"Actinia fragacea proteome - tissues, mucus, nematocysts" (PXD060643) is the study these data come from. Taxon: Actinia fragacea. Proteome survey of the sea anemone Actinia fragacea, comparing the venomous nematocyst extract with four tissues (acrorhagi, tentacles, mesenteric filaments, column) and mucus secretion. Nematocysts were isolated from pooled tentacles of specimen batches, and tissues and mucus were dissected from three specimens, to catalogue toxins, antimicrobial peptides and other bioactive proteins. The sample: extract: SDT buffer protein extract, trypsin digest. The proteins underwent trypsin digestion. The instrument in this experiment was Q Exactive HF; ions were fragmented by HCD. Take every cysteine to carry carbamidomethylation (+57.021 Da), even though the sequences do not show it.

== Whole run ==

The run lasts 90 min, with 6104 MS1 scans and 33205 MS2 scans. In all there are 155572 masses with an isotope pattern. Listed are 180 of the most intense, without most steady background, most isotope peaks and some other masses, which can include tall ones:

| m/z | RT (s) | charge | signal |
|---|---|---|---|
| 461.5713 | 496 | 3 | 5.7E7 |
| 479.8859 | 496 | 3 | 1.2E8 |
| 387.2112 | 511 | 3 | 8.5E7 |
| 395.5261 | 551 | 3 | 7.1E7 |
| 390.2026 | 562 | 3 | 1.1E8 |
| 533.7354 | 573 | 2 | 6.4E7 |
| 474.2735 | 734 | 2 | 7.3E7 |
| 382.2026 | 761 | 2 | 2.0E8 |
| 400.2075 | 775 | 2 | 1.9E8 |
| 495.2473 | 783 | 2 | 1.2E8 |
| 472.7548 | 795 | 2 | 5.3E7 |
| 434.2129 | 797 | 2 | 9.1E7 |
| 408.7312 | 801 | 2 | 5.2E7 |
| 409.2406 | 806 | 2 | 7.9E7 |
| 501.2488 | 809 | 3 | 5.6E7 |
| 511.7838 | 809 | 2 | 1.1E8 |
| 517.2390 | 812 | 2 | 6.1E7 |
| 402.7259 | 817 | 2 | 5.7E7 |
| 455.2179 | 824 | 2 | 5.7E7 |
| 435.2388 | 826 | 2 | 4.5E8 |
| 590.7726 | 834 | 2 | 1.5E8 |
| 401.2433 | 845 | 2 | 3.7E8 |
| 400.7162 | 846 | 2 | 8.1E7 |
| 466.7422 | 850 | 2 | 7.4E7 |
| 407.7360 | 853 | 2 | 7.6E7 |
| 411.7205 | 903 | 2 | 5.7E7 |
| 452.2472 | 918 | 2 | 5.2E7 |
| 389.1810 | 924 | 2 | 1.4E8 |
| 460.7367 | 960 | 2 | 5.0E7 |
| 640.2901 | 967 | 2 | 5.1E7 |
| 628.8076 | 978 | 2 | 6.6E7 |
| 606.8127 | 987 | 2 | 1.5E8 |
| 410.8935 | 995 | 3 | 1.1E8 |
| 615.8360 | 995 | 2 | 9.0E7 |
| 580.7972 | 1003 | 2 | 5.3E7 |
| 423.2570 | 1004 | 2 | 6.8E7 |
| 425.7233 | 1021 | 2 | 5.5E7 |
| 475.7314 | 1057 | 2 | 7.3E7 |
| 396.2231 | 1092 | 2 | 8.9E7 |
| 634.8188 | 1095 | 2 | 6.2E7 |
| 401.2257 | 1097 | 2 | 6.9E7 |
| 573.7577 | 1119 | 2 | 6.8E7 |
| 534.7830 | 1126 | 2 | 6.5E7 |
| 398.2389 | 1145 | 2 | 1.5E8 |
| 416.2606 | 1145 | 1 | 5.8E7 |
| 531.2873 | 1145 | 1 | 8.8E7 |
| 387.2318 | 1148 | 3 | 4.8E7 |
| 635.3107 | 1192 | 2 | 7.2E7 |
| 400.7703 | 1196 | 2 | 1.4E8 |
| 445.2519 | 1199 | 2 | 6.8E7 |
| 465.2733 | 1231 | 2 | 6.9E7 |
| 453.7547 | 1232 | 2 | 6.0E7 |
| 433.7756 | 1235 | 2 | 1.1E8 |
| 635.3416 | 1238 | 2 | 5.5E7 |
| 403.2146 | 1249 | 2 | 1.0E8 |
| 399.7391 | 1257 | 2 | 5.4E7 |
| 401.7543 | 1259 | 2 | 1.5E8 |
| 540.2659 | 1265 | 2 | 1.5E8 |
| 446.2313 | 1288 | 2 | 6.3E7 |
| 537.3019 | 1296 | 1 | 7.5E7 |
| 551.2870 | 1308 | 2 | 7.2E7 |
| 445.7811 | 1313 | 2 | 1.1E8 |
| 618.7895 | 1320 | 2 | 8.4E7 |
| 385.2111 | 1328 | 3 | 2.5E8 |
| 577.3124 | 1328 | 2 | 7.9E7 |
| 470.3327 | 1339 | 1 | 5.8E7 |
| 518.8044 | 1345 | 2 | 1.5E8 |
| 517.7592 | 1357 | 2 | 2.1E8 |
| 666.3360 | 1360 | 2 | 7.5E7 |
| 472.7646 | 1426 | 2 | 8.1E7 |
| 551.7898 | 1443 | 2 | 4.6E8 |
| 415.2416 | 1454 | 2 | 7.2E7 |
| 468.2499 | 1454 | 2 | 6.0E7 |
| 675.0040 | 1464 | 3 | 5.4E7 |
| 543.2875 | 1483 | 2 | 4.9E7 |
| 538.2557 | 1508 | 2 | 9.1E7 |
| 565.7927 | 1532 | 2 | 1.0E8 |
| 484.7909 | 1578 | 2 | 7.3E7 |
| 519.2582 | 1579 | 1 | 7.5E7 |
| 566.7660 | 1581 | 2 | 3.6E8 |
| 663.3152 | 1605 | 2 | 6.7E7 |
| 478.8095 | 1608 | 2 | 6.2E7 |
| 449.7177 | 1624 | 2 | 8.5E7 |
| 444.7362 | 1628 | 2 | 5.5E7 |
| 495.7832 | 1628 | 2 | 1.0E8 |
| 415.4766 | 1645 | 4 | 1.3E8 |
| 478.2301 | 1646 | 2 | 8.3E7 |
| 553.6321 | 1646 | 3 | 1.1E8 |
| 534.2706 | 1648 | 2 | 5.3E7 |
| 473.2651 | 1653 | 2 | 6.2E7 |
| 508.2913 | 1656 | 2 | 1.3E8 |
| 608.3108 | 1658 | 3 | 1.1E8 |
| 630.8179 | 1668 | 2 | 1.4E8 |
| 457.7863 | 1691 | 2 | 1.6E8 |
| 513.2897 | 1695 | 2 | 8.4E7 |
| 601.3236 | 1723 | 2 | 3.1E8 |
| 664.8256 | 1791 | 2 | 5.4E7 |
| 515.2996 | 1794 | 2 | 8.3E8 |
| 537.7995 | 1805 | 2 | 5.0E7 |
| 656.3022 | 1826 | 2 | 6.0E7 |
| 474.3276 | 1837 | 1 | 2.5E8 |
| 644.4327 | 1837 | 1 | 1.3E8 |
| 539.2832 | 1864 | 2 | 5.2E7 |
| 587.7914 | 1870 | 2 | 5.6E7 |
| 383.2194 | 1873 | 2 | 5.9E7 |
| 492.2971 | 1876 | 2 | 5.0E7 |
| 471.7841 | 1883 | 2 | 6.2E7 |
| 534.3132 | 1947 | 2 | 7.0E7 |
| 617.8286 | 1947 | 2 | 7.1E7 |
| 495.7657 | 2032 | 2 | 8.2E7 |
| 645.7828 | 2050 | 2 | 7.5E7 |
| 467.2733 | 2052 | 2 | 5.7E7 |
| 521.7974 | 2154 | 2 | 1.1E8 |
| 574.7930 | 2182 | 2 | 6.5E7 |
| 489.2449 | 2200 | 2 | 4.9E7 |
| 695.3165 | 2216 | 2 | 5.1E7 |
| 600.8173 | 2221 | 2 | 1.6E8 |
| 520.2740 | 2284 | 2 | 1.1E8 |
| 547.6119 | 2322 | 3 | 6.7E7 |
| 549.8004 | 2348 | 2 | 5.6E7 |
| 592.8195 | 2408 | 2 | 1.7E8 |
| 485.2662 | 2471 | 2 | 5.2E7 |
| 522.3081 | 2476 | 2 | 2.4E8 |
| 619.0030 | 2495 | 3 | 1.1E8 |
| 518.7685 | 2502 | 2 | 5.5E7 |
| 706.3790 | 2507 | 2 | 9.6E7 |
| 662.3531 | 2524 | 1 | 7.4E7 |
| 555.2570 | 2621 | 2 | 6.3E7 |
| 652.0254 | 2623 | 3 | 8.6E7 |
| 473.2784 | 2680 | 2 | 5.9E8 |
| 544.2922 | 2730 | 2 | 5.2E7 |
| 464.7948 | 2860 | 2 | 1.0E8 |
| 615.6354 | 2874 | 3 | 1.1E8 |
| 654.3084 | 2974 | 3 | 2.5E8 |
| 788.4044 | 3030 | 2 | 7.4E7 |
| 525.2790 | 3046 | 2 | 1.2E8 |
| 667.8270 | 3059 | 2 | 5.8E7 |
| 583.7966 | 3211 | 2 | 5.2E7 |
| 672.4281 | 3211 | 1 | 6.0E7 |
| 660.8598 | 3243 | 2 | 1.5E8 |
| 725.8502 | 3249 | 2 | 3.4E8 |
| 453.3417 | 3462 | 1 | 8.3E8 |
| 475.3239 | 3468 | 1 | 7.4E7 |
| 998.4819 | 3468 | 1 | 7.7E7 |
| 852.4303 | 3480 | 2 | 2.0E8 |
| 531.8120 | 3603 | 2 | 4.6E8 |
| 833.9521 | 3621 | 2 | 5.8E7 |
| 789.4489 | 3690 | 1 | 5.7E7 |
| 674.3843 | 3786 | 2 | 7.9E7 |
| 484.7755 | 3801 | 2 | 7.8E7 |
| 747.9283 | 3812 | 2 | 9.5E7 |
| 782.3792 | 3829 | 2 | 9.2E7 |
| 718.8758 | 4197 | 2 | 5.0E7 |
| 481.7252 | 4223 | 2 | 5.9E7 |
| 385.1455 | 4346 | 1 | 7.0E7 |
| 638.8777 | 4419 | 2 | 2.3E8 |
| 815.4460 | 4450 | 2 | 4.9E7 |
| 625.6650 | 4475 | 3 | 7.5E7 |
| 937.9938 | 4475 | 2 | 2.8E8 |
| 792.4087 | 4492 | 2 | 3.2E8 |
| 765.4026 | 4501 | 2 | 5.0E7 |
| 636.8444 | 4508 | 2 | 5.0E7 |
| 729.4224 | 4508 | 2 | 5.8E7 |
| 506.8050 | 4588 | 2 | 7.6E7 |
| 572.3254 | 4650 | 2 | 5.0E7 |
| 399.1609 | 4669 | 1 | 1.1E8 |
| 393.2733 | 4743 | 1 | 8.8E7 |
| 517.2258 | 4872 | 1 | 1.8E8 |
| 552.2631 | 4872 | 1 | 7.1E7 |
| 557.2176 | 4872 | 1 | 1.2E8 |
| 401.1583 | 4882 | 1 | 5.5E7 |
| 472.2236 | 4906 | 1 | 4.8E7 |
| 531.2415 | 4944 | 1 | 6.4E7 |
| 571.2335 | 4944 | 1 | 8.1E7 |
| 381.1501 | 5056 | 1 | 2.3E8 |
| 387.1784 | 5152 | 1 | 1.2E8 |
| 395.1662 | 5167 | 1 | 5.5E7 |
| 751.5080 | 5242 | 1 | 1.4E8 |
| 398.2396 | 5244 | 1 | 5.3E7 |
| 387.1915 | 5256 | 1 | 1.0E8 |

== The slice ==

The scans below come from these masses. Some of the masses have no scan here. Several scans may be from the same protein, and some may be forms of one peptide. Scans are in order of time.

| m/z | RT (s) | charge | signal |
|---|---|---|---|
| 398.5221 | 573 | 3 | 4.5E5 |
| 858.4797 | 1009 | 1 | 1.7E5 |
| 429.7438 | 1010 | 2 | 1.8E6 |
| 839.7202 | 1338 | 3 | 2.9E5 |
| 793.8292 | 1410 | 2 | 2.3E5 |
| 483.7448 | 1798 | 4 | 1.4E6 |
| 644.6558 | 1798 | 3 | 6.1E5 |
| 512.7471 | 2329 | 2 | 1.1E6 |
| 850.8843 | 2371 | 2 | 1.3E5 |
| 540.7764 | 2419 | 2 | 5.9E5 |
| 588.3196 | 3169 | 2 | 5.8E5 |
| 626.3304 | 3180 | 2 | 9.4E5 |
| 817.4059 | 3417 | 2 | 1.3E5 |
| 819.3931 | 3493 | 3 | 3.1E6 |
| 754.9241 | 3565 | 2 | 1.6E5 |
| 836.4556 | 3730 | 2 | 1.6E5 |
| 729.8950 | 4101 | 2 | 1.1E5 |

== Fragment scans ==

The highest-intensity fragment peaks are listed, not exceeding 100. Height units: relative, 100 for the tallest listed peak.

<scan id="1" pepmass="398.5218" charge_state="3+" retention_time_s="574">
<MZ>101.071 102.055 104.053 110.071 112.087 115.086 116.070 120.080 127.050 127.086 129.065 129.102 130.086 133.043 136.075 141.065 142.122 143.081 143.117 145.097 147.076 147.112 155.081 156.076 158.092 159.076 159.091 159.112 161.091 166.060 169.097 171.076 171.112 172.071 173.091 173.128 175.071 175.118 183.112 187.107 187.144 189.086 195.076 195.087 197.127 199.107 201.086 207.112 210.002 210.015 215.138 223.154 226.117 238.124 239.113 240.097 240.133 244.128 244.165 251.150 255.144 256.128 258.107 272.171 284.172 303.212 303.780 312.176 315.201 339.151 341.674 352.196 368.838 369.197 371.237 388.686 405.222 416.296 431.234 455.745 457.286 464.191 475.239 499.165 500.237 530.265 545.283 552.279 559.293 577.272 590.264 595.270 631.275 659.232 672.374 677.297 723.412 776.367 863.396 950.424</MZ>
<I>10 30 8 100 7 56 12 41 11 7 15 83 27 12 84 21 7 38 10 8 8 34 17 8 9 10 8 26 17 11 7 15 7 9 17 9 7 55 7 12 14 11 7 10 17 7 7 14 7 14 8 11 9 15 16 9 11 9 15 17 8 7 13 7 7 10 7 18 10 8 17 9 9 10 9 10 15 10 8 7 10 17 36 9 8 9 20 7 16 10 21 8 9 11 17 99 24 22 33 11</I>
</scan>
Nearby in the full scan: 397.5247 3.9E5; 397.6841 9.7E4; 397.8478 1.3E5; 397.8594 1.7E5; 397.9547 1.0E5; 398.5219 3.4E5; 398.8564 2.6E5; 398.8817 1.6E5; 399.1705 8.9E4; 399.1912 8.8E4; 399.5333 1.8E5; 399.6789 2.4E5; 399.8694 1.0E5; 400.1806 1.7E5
Proposed peptide: AATSSVSDYHR (99%)
What each peak is: H immonium = 110.071 | y5 = 677.297 | Y immonium = 136.075 | a2 = 115.086 | y1 = 175.118 | b2 = 143.081 | y3 = 475.239 | y7 = 863.396 | y6 = 776.367 | y4 = 590.264 | y2 = 312.176 | y3^2+ = 238.124 | y8 = 950.424 | y6^2+ = 388.686 | y1-NH3 = 158.092 | b3-H2O = 226.117 | b3 = 244.128 | y5^2+ = 339.151 | R-NH3 immonium = 112.087

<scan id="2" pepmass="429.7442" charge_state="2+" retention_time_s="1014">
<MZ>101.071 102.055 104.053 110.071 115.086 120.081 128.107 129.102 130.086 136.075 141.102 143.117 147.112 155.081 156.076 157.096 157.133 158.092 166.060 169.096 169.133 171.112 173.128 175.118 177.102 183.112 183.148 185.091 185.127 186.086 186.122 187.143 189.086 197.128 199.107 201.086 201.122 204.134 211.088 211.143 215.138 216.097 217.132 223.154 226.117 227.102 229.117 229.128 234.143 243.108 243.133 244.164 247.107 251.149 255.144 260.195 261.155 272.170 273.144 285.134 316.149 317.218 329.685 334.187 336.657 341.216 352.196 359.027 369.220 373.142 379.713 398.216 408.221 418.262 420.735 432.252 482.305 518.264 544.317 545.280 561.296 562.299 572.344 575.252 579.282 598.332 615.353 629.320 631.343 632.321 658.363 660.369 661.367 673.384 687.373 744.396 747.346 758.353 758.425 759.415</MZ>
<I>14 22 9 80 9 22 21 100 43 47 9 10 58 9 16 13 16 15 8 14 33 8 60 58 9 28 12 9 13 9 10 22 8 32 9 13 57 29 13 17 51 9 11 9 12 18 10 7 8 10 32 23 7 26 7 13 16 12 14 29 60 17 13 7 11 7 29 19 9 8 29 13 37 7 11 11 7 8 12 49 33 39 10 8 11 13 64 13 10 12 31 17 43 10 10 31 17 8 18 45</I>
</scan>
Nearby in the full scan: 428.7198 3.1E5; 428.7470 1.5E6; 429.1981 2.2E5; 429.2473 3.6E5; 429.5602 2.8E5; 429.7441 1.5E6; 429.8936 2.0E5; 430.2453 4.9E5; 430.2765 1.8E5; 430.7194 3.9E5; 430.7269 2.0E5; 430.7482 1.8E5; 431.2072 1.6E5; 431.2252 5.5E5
Proposed peptide: VTLHFNK (99%)
What each peak is: y1-H2O = 129.102 | H immonium = 110.071 | a2 = 173.128 | y1 = 147.112 | b2 = 201.122 | y4 = 545.280 | y6 = 759.415 | y1-NH3 = 130.086 | y3 = 408.221 | y5 = 658.363 | int(TLH) = 352.196 | b2-H2O = 183.112 | F immonium = 120.081 | y2 = 261.155 | y4^2+ = 273.144 | int(LHF) = 398.216 | y5^2+ = 329.685 | b5 = 598.332 | b4-H2O^2+ = 217.132 | prec-H2O^2+ = 420.735 | int(TLH-H2O) = 334.187

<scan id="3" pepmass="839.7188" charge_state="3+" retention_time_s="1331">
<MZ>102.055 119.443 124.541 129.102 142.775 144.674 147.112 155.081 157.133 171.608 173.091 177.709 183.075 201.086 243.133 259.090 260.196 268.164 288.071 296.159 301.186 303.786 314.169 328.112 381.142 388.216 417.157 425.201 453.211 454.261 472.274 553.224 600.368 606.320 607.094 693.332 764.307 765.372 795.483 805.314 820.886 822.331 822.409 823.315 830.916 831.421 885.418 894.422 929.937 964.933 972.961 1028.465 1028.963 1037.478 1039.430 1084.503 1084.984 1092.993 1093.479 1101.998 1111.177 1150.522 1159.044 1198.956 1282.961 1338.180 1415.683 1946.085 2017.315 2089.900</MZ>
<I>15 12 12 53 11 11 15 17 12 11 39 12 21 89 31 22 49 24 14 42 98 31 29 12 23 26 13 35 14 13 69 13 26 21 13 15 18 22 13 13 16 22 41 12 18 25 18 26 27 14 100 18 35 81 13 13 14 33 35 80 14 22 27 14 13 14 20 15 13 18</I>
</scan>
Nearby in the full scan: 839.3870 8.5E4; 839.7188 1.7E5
Proposed peptide: EAIEESAEQNGQKEDEEKPDLK as its M+1 isotope (90%)
What each peak is: y17^2+ = 972.961 | b2 = 201.086 | y18^2+ = 1037.478 | y19^2+ = 1101.998 | y4 = 472.274 | y1-H2O = 129.102 | y2 = 260.196 | b3-H2O = 296.159 | a2 = 173.091 | b4-H2O = 425.201 | y18-NH3^2+ = 1028.963 | y19-NH3^2+ = 1093.479 | y19-H2O^2+ = 1092.993 | int(IE) = 243.133 | b3 = 314.169 | y5 = 600.368 | int(EE) = 259.090 | y13^2+ = 765.372 | b2-H2O = 183.075 | y12 = 1415.683 | y18-H2O^2+ = 1028.465 | y14-NH3^2+ = 820.886 | y1 = 147.112 | a1 = 102.055 | y4-H2O = 454.261 | y9-H2O = 1084.503 | int(EESA) = 417.157

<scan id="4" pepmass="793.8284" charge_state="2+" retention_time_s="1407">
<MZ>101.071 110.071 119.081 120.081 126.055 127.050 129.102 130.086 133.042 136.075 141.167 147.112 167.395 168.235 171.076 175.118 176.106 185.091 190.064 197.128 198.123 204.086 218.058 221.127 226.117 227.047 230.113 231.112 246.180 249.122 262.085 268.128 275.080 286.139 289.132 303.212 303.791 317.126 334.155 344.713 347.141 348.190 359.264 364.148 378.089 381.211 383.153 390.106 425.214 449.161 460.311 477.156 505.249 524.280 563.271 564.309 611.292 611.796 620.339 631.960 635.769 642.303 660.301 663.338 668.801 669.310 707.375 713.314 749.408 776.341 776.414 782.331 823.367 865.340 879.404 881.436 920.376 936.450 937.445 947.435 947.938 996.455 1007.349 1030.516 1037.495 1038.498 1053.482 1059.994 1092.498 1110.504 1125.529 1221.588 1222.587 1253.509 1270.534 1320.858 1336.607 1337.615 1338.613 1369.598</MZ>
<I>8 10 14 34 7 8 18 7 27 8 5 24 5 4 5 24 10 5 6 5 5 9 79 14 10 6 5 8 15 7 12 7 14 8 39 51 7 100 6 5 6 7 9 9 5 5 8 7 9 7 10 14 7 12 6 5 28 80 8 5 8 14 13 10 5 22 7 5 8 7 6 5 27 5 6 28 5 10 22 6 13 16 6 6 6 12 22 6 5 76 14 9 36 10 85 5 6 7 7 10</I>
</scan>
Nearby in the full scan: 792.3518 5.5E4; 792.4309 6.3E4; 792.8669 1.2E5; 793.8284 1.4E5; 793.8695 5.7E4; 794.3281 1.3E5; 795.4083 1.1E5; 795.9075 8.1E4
Proposed peptide: CGVCGGDSSSCTLVK (99%)
What each peak is: b3 = 317.126 | y12 = 1270.534 | b2 = 218.058 | y11 = 1110.504 | a3 = 289.132 | y8 = 881.436 | a1 = 133.042 | y1 = 147.112 | y10 = 1053.482 | y1-H2O = 129.102 | y9 = 996.455 | y2 = 246.180 | int(CGG) = 275.080 | b4 = 477.156 | int(CT) = 262.085 | y4 = 460.311 | y12-NH3 = 1253.509 | y13 = 1369.598 | y3 = 359.264 | y5 = 620.339 | y12^2+ = 635.769 | int(CGGD) = 390.106 | y1-NH3 = 130.086 | a4 = 449.161 | y6 = 707.375 | a2 = 190.064 | y11-H2O = 1092.498

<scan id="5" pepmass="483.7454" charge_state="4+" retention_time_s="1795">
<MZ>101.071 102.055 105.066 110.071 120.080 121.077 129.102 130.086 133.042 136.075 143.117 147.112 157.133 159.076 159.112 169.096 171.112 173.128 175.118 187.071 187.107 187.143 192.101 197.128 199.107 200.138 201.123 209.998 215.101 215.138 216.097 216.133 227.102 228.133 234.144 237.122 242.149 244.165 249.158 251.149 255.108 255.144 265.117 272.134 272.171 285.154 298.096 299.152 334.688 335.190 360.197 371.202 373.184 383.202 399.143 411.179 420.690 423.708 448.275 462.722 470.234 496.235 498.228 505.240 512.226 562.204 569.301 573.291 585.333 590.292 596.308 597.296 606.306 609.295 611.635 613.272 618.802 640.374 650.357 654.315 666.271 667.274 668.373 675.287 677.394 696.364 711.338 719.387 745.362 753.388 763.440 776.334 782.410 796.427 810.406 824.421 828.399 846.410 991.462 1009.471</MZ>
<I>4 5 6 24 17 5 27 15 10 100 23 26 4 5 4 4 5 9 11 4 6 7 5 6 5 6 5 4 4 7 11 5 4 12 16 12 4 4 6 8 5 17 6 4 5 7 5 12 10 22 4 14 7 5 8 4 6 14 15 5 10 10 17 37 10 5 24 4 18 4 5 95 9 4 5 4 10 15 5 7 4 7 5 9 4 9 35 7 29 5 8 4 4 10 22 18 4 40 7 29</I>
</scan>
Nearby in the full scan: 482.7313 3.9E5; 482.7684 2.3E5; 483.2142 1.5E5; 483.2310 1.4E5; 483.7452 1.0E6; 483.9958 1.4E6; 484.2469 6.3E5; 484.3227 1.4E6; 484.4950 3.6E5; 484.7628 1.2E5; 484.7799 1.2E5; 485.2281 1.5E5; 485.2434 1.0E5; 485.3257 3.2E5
Proposed peptide: VDRPEVGGIYTCHLTSK (99%)
What each peak is: Y immonium = 136.075 | b5 = 597.296 | y7 = 846.410 | y8^2+ = 505.240 | y6 = 745.362 | y8 = 1009.471 | y1-H2O = 129.102 | y1 = 147.112 | H immonium = 110.071 | a5 = 569.301 | int(GI-CO) = 143.117 | y3 = 335.190 | b8 = 810.406 | y5 = 585.333 | int(DRPE) = 498.228 | y2 = 234.144 | y1-NH3 = 130.086 | y4 = 448.275 | b3 = 371.202 | y7^2+ = 423.708 | int(YT-CO) = 237.122 | int(GGI) = 228.133 | b5^2+ = 299.152 | y8-H2O^2+ = 496.235 | y11^2+ = 618.802 | C(cam) immonium = 133.042 | int(TCHL) = 512.226 | b6 = 696.364 | int(TCH) = 399.143 | int(HL) = 251.149 | y8-H2O = 991.462 | y6^2+ = 373.184 | int(LT) = 215.138 | int(LT-CO) = 187.143 | int(YT) = 265.117 | int(LT-H2O) = 197.128 | a2 = 187.107 | int(GI) = 171.112 | int(CH) = 298.096 | y2-H2O = 216.133 | E immonium = 102.055 | y16^3+ = 611.635 | int(YTCH) = 562.204 | int(RPE) = 383.202 | a6 = 668.373 | int(PE-CO) = 199.107 | b7 = 753.388 | b2 = 215.101 | int(DR) = 272.134 | y7-H2O = 828.399 | a8 = 782.410 | int(PE) = 227.102 | int(CHL) = 411.179 | y10^2+ = 590.292 | y15^3+ = 573.291

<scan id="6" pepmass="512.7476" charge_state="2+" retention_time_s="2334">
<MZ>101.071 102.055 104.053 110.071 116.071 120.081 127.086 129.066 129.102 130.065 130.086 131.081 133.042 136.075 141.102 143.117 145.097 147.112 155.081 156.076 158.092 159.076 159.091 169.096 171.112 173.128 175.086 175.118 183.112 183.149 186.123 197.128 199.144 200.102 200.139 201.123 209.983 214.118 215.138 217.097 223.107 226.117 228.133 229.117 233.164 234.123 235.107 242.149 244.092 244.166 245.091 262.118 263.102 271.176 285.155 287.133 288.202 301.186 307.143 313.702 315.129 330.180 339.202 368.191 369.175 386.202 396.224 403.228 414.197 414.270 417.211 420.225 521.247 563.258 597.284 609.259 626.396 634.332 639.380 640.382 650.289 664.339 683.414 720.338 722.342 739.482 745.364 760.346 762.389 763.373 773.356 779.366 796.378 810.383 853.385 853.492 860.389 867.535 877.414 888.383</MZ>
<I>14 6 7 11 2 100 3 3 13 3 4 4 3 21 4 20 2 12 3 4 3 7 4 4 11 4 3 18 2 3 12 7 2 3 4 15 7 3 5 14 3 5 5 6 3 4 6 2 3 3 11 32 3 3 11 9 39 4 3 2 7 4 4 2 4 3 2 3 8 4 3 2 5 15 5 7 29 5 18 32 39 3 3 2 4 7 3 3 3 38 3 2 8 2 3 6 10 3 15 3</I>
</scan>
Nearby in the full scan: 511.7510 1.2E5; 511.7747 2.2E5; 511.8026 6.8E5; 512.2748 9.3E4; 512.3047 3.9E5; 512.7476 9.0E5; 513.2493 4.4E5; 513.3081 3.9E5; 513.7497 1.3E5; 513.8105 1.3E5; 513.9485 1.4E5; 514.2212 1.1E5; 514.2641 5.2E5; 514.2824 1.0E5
Proposed peptide: FNLSCDLR (99%)
What each peak is: F immonium = 120.081 | y5 = 650.289 | y2 = 288.202 | y6 = 763.373 | b2 = 262.118 | y1 = 175.118 | y4 = 563.258 | y7 = 877.414 | b2-NH3 = 245.091 | y7-NH3 = 860.389 | a2 = 234.123 | y3-NH3 = 386.202 | y3 = 403.228 | C(cam) immonium = 133.042 | y2-NH3 = 271.176 | y6-H2O = 745.364 | y1-NH3 = 158.092

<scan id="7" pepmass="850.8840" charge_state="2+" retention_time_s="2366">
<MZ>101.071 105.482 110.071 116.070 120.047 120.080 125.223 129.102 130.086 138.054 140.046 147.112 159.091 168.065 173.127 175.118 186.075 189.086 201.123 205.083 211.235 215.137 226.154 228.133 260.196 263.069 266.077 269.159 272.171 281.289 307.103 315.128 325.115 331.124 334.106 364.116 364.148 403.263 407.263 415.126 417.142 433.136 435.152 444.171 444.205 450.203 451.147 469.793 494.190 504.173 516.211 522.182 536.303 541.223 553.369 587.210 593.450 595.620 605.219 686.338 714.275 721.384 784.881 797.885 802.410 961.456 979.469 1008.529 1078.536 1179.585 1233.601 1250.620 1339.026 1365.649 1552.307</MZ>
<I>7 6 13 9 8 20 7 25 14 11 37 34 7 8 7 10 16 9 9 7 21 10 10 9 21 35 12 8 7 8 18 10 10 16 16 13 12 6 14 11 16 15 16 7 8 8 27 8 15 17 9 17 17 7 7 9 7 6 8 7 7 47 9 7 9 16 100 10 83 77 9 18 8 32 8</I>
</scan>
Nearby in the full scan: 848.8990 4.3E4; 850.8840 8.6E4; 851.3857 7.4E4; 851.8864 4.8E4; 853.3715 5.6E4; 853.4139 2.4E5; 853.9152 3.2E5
Proposed peptide: unidentified

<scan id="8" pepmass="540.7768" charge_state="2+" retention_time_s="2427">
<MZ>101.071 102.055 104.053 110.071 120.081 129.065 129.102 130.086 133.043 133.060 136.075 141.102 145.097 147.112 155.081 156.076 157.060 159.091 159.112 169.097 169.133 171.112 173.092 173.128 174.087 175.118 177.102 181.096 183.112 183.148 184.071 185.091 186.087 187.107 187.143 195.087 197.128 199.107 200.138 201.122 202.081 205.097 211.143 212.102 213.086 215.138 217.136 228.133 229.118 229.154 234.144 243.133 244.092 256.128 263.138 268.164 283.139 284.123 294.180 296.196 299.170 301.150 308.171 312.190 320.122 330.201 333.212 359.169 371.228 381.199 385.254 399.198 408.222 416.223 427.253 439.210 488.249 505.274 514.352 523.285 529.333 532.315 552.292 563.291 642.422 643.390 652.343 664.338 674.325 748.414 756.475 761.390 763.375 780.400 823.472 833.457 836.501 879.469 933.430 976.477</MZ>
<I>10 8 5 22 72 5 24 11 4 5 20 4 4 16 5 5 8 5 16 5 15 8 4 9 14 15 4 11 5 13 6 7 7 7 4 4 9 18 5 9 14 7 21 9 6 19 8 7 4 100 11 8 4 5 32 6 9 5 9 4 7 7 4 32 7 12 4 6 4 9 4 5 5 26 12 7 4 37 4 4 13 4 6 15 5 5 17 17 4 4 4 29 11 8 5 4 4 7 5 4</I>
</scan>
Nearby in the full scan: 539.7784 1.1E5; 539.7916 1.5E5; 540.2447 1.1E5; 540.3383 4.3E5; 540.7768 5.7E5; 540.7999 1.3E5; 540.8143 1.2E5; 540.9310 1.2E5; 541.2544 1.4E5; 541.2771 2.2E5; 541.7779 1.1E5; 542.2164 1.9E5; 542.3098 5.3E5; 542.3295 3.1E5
Proposed peptide: NSVQFPNFK (99%)
What each peak is: F immonium = 120.081 | y4 = 505.274 | y1-H2O = 129.102 | y5 = 652.343 | y1 = 147.112 | b2 = 202.081 | a2 = 174.087 | y1-NH3 = 130.086 | y6-NH3 = 763.375 | Q immonium = 101.071 | y2 = 294.180 | b3-H2O = 283.139 | y6 = 780.400 | y7 = 879.469 | b3 = 301.150 | b2-H2O = 184.071 | int(FPN) = 359.169 | y3 = 408.222 | b3-NH3 = 284.123 | y4-NH3 = 488.249

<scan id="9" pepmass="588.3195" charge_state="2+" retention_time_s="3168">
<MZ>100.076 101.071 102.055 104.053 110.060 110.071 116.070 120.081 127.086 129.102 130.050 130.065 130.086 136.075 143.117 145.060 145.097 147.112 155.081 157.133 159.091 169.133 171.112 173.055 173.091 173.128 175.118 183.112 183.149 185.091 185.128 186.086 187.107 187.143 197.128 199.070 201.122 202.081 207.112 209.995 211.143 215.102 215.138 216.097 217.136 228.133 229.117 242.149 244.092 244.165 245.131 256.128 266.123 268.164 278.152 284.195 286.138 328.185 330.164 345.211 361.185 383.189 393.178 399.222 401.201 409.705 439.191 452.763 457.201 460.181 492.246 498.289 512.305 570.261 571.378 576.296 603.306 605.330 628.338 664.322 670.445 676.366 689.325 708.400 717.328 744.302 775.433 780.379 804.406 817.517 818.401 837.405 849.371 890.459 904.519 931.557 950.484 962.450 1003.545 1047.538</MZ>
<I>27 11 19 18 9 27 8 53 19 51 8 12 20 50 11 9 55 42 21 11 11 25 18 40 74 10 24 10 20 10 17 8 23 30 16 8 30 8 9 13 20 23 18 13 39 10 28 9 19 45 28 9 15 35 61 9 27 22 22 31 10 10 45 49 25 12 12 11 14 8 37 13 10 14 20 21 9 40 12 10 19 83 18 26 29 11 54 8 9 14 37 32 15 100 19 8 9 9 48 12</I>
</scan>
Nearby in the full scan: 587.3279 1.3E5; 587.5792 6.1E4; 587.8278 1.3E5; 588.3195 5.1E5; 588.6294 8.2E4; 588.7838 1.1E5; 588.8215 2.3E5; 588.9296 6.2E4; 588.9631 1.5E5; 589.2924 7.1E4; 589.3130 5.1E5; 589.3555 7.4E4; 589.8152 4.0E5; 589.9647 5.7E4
Proposed peptide: ATLDVALVDMK (99%)
What each peak is: y8 = 890.459 | y6 = 676.366 | b2 = 173.091 | y2 = 278.152 | a2 = 145.097 | y7 = 775.433 | y1-H2O = 129.102 | int(LDVA) = 399.222 | y9 = 1003.545 | y3 = 393.178 | y1 = 147.112 | y5 = 605.330 | y4 = 492.246 | b3-H2O = 268.164 | int(DVA) = 286.138 | b4 = 401.201 | int(TLD) = 330.164 | int(LDV) = 328.185 | b2-H2O = 155.081 | y1-NH3 = 130.086 | M immonium = 104.053 | b4-H2O = 383.189 | int(VAL) = 284.195

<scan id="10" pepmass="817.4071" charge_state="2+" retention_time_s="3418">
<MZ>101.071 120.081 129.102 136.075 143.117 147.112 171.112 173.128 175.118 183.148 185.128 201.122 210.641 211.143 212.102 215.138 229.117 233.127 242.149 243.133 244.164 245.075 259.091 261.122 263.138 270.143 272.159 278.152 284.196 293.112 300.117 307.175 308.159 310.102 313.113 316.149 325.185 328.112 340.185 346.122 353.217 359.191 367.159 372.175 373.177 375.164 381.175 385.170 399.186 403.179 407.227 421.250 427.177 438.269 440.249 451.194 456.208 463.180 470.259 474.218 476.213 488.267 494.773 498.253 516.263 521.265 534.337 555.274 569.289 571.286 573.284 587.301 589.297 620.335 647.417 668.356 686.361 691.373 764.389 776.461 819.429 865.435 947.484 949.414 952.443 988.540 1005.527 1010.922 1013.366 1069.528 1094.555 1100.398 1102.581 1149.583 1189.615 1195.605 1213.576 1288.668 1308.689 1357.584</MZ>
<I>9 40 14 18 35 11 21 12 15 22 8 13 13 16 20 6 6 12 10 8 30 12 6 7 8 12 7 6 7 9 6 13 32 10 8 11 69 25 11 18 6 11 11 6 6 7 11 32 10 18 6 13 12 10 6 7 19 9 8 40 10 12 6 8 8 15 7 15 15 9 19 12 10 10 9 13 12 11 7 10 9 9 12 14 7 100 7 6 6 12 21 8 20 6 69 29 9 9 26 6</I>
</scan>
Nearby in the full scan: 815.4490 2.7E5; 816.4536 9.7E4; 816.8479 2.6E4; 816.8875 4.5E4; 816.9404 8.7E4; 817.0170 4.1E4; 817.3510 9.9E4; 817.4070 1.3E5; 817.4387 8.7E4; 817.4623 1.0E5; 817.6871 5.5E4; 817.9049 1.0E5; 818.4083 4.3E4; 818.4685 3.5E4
Proposed peptide: EDTVSNPDEIIFVR (99%)
What each peak is: y8 = 988.540 | y10 = 1189.615 | F immonium = 120.081 | b3-H2O = 328.112 | y9 = 1102.581 | int(DTVS) = 403.179 | b3 = 346.122 | y1 = 175.118 | y3 = 421.250 | y12-H2O^2+ = 686.361 | b2 = 245.075 | b4-H2O = 427.177 | int(DTV) = 316.149 | y6 = 776.461 | y5 = 647.417 | y4 = 534.337 | y8^2+ = 494.773

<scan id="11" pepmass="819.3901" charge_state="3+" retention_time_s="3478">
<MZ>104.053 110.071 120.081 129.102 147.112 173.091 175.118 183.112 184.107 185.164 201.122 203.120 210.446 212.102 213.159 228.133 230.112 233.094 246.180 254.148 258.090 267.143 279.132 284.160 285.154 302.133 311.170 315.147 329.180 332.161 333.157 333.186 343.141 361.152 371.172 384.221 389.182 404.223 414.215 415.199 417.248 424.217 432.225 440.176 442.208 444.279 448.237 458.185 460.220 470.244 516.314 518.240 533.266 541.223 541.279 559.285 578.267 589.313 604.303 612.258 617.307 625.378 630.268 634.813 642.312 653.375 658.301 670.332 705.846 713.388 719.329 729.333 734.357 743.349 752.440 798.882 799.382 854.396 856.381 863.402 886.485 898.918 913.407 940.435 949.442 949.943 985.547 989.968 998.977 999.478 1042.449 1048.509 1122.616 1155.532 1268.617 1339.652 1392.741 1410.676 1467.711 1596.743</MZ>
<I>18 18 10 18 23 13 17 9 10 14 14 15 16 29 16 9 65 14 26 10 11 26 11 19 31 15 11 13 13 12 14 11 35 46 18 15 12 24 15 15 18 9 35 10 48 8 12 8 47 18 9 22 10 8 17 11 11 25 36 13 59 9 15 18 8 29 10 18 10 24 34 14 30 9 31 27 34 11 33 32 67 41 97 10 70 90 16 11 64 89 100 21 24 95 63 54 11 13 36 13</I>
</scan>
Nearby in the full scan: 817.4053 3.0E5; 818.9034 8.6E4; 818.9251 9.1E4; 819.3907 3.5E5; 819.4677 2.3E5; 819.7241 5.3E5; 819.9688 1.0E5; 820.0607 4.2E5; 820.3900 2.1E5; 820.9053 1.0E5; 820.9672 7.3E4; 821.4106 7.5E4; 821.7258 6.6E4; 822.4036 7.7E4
Proposed peptide: AGTMVVTAEEGAALLEGHDAEAGTR (99%)
What each peak is: y10 = 1042.449 | y9 = 913.407 | y11 = 1155.532 | y19^2+ 13C = 949.943 | y20^2+ 13C = 999.478 | y19^2+ = 949.442 | b3 = 230.112 | y20^2+ = 998.977 | y12 = 1268.617 | y13 = 1339.652 | b5-H2O = 442.208 | b5 = 460.220 | b4 = 361.152 | y18^2+ = 898.918 | y15 = 1467.711 | y6 = 604.303 | a5 = 432.225 | b4-H2O = 343.141 | y7 = 719.329 | y16^2+ 13C = 799.382 | y8 = 856.381 | y17^2+ = 863.402 | y15^2+ = 734.357 | b3-H2O = 212.102 | y16^2+ = 798.882 | y4 = 404.223 | y21^2+ = 1048.509 | y12^2+ = 634.813 | M immonium = 104.053 | y13^2+ = 670.332 | H immonium = 110.071 | y1 = 175.118 | b6-H2O = 541.279 | int(TAE) = 302.133 | int(VT) = 201.122 | a4 = 333.157 | int(TM) = 233.094 | y16 = 1596.743 | int(TA) = 173.091 | int(GTMV) = 389.182 | int(TMV) = 332.161 | b6 = 559.285 | y17-H2O^2+ = 854.396 | y20-H2O^2+ = 989.968 | y11^2+ = 578.267 | y3 = 333.186 | y19-H2O^2+ = 940.435 | y14^2+ = 705.846 | y5 = 533.266 | int(VT-H2O) = 183.112

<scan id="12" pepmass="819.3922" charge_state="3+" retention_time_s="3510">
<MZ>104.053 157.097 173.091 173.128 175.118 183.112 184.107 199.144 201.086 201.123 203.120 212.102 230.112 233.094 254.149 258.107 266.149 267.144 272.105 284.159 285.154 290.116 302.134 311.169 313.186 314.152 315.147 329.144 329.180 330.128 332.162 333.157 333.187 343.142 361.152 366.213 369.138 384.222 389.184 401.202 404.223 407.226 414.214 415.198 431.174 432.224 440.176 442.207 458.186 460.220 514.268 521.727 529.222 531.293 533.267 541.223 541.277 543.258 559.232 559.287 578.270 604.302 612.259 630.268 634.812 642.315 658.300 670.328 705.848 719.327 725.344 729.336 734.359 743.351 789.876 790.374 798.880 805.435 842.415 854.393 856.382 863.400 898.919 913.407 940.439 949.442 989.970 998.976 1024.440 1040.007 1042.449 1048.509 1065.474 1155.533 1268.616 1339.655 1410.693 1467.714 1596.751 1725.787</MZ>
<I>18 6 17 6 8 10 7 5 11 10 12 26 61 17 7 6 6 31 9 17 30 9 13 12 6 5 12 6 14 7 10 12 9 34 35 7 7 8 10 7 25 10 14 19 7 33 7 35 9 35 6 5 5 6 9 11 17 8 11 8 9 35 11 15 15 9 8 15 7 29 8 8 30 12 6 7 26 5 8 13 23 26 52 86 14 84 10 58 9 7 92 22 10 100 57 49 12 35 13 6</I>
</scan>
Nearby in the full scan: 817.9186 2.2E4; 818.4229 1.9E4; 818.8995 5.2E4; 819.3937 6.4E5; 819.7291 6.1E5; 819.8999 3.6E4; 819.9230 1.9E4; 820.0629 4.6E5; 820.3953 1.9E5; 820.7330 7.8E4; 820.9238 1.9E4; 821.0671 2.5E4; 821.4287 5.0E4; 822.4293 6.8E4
Same precursor as scan 11. Shared peaks include that scan's y15^2+, y16, y16^2+, y17^2+, y18^2+, y19^2+, y20^2+ and y21^2+.
Proposed peptide: AGTMVVTAEEGAALLEGHDAEAGTR (99%)
What each peak is: y11 = 1155.533 | y10 = 1042.449 | y9 = 913.407 | y19^2+ = 949.442 | b3 = 230.112 | y20^2+ = 998.976 | y12 = 1268.616 | y18^2+ = 898.919 | y13 = 1339.655 | b4 = 361.152 | b5 = 460.220 | y6 = 604.302 | b5-H2O = 442.207 | y15 = 1467.714 | b4-H2O = 343.142 | a5 = 432.224 | y15^2+ = 734.359 | y7 = 719.327 | y16^2+ = 798.880 | y17^2+ = 863.400 | b3-H2O = 212.102 | y4 = 404.223 | y8 = 856.382 | y21^2+ = 1048.509 | M immonium = 104.053 | b6-H2O = 541.277 | int(TA) = 173.091 | int(TM) = 233.094 | y12^2+ = 634.812 | y13^2+ = 670.328 | y19-H2O^2+ = 940.439 | y16 = 1596.751 | int(TAE) = 302.134 | y17-H2O^2+ = 854.393 | y14 = 1410.693 | a4 = 333.157 | int(AE) = 201.086 | y20-H2O^2+ = 989.970 | int(GTMV) = 389.184 | int(VT-H2O) = 183.112 | int(TMV) = 332.162 | int(VT) = 201.123 | int(GTM-H2O) = 272.105 | y3 = 333.187 | y11^2+ = 578.270 | int(GTM) = 290.116 | y10-H2O = 1024.440 | y5 = 533.267 | y1 = 175.118 | b6 = 559.287 | int(AEE) = 330.128 | int(TAEE) = 431.174 | y21-NH3^2+ = 1040.007 | y16-NH3^2+ = 790.374 | int(VTAE) = 401.202 | y14^2+ = 705.848 | int(EGAA) = 329.144 | y16-H2O^2+ = 789.876 | int(VT-CO) = 173.128 | int(GAAL) = 313.186 | y17 = 1725.787 | a6 = 531.293 | int(EGA) = 258.107 | int(TMV-H2O) = 314.152 | y10^2+ = 521.727 | int(VV) = 199.144

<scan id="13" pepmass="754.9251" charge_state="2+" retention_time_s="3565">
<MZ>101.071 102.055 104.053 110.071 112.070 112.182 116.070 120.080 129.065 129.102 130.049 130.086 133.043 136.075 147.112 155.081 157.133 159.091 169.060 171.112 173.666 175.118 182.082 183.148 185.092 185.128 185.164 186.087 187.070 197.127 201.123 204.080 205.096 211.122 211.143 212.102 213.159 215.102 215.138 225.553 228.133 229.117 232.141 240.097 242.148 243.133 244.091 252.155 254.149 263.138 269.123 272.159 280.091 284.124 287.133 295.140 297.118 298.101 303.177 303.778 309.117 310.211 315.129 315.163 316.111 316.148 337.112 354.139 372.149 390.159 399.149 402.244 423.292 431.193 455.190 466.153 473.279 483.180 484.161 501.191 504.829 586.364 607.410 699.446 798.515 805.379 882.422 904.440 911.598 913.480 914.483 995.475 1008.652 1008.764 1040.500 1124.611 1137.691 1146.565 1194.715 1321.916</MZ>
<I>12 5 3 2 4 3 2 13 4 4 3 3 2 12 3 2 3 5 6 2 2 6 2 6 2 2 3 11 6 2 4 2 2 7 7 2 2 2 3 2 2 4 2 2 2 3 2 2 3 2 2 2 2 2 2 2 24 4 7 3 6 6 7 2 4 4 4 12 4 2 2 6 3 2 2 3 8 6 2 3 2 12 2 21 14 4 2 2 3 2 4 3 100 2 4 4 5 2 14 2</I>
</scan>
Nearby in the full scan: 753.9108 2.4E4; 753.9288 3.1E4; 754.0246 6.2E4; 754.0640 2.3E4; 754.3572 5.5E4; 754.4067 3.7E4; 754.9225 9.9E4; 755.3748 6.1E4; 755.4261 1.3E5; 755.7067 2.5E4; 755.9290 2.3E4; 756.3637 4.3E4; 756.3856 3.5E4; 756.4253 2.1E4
Proposed peptide: EGQGEPLVIIAVAGR (99%)
What each peak is: y10 = 1008.652 | b3-H2O = 297.118 | y7 = 699.446 | y8 = 798.515 | y12 = 1194.715 | Q immonium = 101.071 | y6 = 586.364 | b4-H2O = 354.139 | int(GQ) = 186.087 | y5 = 473.279 | y3 = 303.177 | b3 = 315.129 | int(PL) = 211.143 | y1 = 175.118 | int(PLV) = 310.211 | b2-H2O = 169.060 | b5-H2O = 483.180 | int(PL-CO) = 183.148 | y4 = 402.244 | b2 = 187.070 | y11 = 1137.691 | a1 = 102.055 | int(AG) = 129.065 | b4 = 372.149 | b3-NH3 = 298.101 | int(LV-CO) = 185.164 | y9 = 911.598 | b5 = 501.191 | int(PLVI) = 423.292 | int(IA-CO) = 157.133 | int(AVA) = 242.148 | int(LV) = 213.159 | int(VAG) = 228.133 | int(AV) = 171.112 | b5-NH3 = 484.161 | int(GEP) = 284.124 | int(PLVIIA) = 607.410 | int(IA) = 185.128 | a3 = 287.133 | y10^2+ = 504.829 | y2 = 232.141

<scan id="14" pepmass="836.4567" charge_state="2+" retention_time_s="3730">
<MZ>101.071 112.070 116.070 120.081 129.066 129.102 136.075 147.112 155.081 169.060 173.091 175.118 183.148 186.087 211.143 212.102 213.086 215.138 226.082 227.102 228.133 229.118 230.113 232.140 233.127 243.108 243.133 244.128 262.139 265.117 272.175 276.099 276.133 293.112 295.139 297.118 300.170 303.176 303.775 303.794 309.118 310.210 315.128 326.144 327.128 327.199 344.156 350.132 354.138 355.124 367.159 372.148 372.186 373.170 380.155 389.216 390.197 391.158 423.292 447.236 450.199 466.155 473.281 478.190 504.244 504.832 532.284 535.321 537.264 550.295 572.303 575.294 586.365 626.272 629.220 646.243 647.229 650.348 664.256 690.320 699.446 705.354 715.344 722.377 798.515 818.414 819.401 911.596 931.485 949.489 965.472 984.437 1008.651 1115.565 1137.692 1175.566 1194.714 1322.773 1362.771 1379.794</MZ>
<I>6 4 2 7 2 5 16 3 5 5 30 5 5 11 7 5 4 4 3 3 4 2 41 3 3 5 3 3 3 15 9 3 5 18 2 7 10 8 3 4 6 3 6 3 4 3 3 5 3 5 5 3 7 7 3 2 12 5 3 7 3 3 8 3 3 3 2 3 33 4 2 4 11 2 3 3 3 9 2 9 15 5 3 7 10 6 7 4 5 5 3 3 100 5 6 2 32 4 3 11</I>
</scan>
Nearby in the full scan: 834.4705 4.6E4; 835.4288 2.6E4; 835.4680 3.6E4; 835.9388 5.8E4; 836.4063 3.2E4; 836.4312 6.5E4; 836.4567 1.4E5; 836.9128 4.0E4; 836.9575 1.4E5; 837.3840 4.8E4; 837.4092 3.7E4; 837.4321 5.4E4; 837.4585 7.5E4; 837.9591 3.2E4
Against scan 13, this peptide measures about 163.06 Da heavier. Shared peaks include scan 13's y6, y7, y8, y9, y10, y10^2+, y11 and y12. Shifted by that mass: that scan's b2 to 350.132 (b3 here), b3 to 478.190 (b4 here), b5 to 664.256 (b6 here).
Proposed peptide: YEGQGEPLVIIAVAGR (99%)
What each peak is: y10 = 1008.651 | y12 = 1194.714 | b2 = 293.112 | Y immonium = 136.075 | y7 = 699.446 | a2 = 265.117 | y14 = 1379.794 | y6 = 586.365 | y8 = 798.515 | y5 = 473.281 | y3 = 303.176 | int(EGQ-H2O) = 297.118 | y11 = 1137.692 | Q immonium = 101.071 | int(EGQ) = 315.128 | int(GQG) = 243.108 | y1 = 175.118 | b3 = 350.132 | y13 = 1322.773 | y9 = 911.596 | int(VAG) = 228.133 | b4 = 478.190 | b6-NH3 = 647.229 | y14-NH3 = 1362.771 | y10^2+ = 504.832 | int(EGQG) = 372.148 | b6-H2O = 646.243 | int(PLV) = 310.210 | a4 = 450.199 | y2 = 232.140 | int(PLVI) = 423.292 | b6 = 664.256

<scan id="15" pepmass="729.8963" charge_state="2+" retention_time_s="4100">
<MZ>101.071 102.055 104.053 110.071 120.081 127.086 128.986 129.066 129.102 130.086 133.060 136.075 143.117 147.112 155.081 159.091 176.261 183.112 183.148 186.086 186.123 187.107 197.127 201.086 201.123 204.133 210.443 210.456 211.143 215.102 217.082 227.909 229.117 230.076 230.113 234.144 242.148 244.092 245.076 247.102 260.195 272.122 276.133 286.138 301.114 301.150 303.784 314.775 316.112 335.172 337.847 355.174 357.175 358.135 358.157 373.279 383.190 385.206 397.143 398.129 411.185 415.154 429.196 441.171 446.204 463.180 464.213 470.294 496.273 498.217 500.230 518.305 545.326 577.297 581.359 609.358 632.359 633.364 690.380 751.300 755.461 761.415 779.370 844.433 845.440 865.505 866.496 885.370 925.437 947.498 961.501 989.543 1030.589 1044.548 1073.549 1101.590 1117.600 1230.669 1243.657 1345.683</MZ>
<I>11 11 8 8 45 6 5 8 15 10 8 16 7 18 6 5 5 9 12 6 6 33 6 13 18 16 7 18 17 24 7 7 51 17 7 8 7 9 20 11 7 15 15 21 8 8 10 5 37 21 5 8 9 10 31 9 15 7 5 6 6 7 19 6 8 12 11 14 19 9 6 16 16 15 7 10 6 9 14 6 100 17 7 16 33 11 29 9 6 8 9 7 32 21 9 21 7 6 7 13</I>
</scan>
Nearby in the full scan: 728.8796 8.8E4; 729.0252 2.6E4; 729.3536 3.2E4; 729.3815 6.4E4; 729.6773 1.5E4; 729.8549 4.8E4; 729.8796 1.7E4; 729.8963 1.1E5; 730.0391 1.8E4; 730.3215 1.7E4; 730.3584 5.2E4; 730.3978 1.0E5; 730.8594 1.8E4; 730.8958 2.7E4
Proposed peptide: IDEAFQPLGDLIK (99%)
What each peak is: y7 = 755.461 | b2 = 229.117 | F immonium = 120.081 | int(DEA) = 316.112 | y9 = 1030.589 | b3 = 358.157 | y8-NH3 = 866.496 | int(LGD) = 286.138 | b4 = 429.196 | int(PLGDL) = 496.273 | y1 = 147.112 | a2 = 201.123 | y5 = 545.326 | int(PLGD) = 383.190 | y1-H2O = 129.102 | y4-H2O = 470.294 | y12 = 1345.683 | int(DEAF) = 463.180 | Q immonium = 101.071 | E immonium = 102.055 | y8-H2O = 865.505 | y1-NH3 = 130.086 | int(PLGDLI) = 609.358 | y3 = 373.279 | y2 = 260.195 | y11 = 1230.669 | b4-H2O = 411.185

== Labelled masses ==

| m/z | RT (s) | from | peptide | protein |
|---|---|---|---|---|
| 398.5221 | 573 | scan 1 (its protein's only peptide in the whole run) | AATSSVSDYHR | Uncharacterized protein LOC116308183 (A0A6P8J372) (rests on one peptide) |
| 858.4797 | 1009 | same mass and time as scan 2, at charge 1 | VTLHFNK | Uncharacterized protein LOC116305851 isoform X1 (A0A6P8IWC8) |
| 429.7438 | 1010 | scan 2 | VTLHFNK | Uncharacterized protein LOC116305851 isoform X1 (A0A6P8IWC8) |
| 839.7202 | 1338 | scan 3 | EAIEESAEQNGQKEDEEKPDLK as its M+1 isotope | HIV Tat-specific factor 1-like (A0A6P8IJX9) |
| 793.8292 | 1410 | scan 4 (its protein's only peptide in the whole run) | CGVCGGDSSSCTLVK | A disintegrin and metalloproteinase with thrombospondin motifs 6-like (A0A6P8I2U8) (rests on one peptide) |
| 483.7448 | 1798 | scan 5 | VDRPEVGGIYTCHLTSK | Uncharacterized protein LOC116305851 isoform X1 (A0A6P8IWC8) |
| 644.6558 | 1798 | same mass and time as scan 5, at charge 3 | VDRPEVGGIYTCHLTSK | Uncharacterized protein LOC116305851 isoform X1 (A0A6P8IWC8) |
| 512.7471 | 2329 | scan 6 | FNLSCDLR | Multifunctional protein ADE2-like (A0A6P8HPG3) |
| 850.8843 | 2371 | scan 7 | unlabelled | - |
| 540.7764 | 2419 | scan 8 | NSVQFPNFK | P2X purinoceptor 4-like (A0A6P8HG07) |
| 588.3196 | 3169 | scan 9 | ATLDVALVDMK | Multifunctional protein ADE2-like (A0A6P8HPG3) |
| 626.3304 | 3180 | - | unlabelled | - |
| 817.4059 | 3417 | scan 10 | EDTVSNPDEIIFVR | Uncharacterized protein LOC116305851 isoform X1 (A0A6P8IWC8) |
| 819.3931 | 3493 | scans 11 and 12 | AGTMVVTAEEGAALLEGHDAEAGTR | HIV Tat-specific factor 1-like (A0A6P8IJX9) |
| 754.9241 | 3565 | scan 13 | EGQGEPLVIIAVAGR | Multifunctional protein ADE2-like (A0A6P8HPG3) |
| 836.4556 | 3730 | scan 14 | YEGQGEPLVIIAVAGR | Multifunctional protein ADE2-like (A0A6P8HPG3) |
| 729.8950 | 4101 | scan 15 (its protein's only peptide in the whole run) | IDEAFQPLGDLIK | GRB10-interacting GYF protein 2-like isoform X1 (A0A6P8IWM8) (rests on one peptide) |

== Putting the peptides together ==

- Scans 2, 5 and 10: 3 peptides of Uncharacterized protein LOC116305851 isoform X1 (LOC116305851, A0A6P8IWC8, Actinia tenebrosa). These scans cover residues 34-47, 81-87 and 190-206 of its 409 residues.
- Scans 3, 11 and 12: 2 peptides of HIV Tat-specific factor 1-like (LOC116301984, A0A6P8IJX9, Actinia tenebrosa). These scans cover residues 120-144 and 152-173 of its 202 residues.
- Scans 6, 9, 13 and 14: 4 peptides of Multifunctional protein ADE2-like (LOC116293642, A0A6P8HPG3, Actinia tenebrosa). These scans cover residues 190-200, 299-306 and 324-339 of its 432 residues.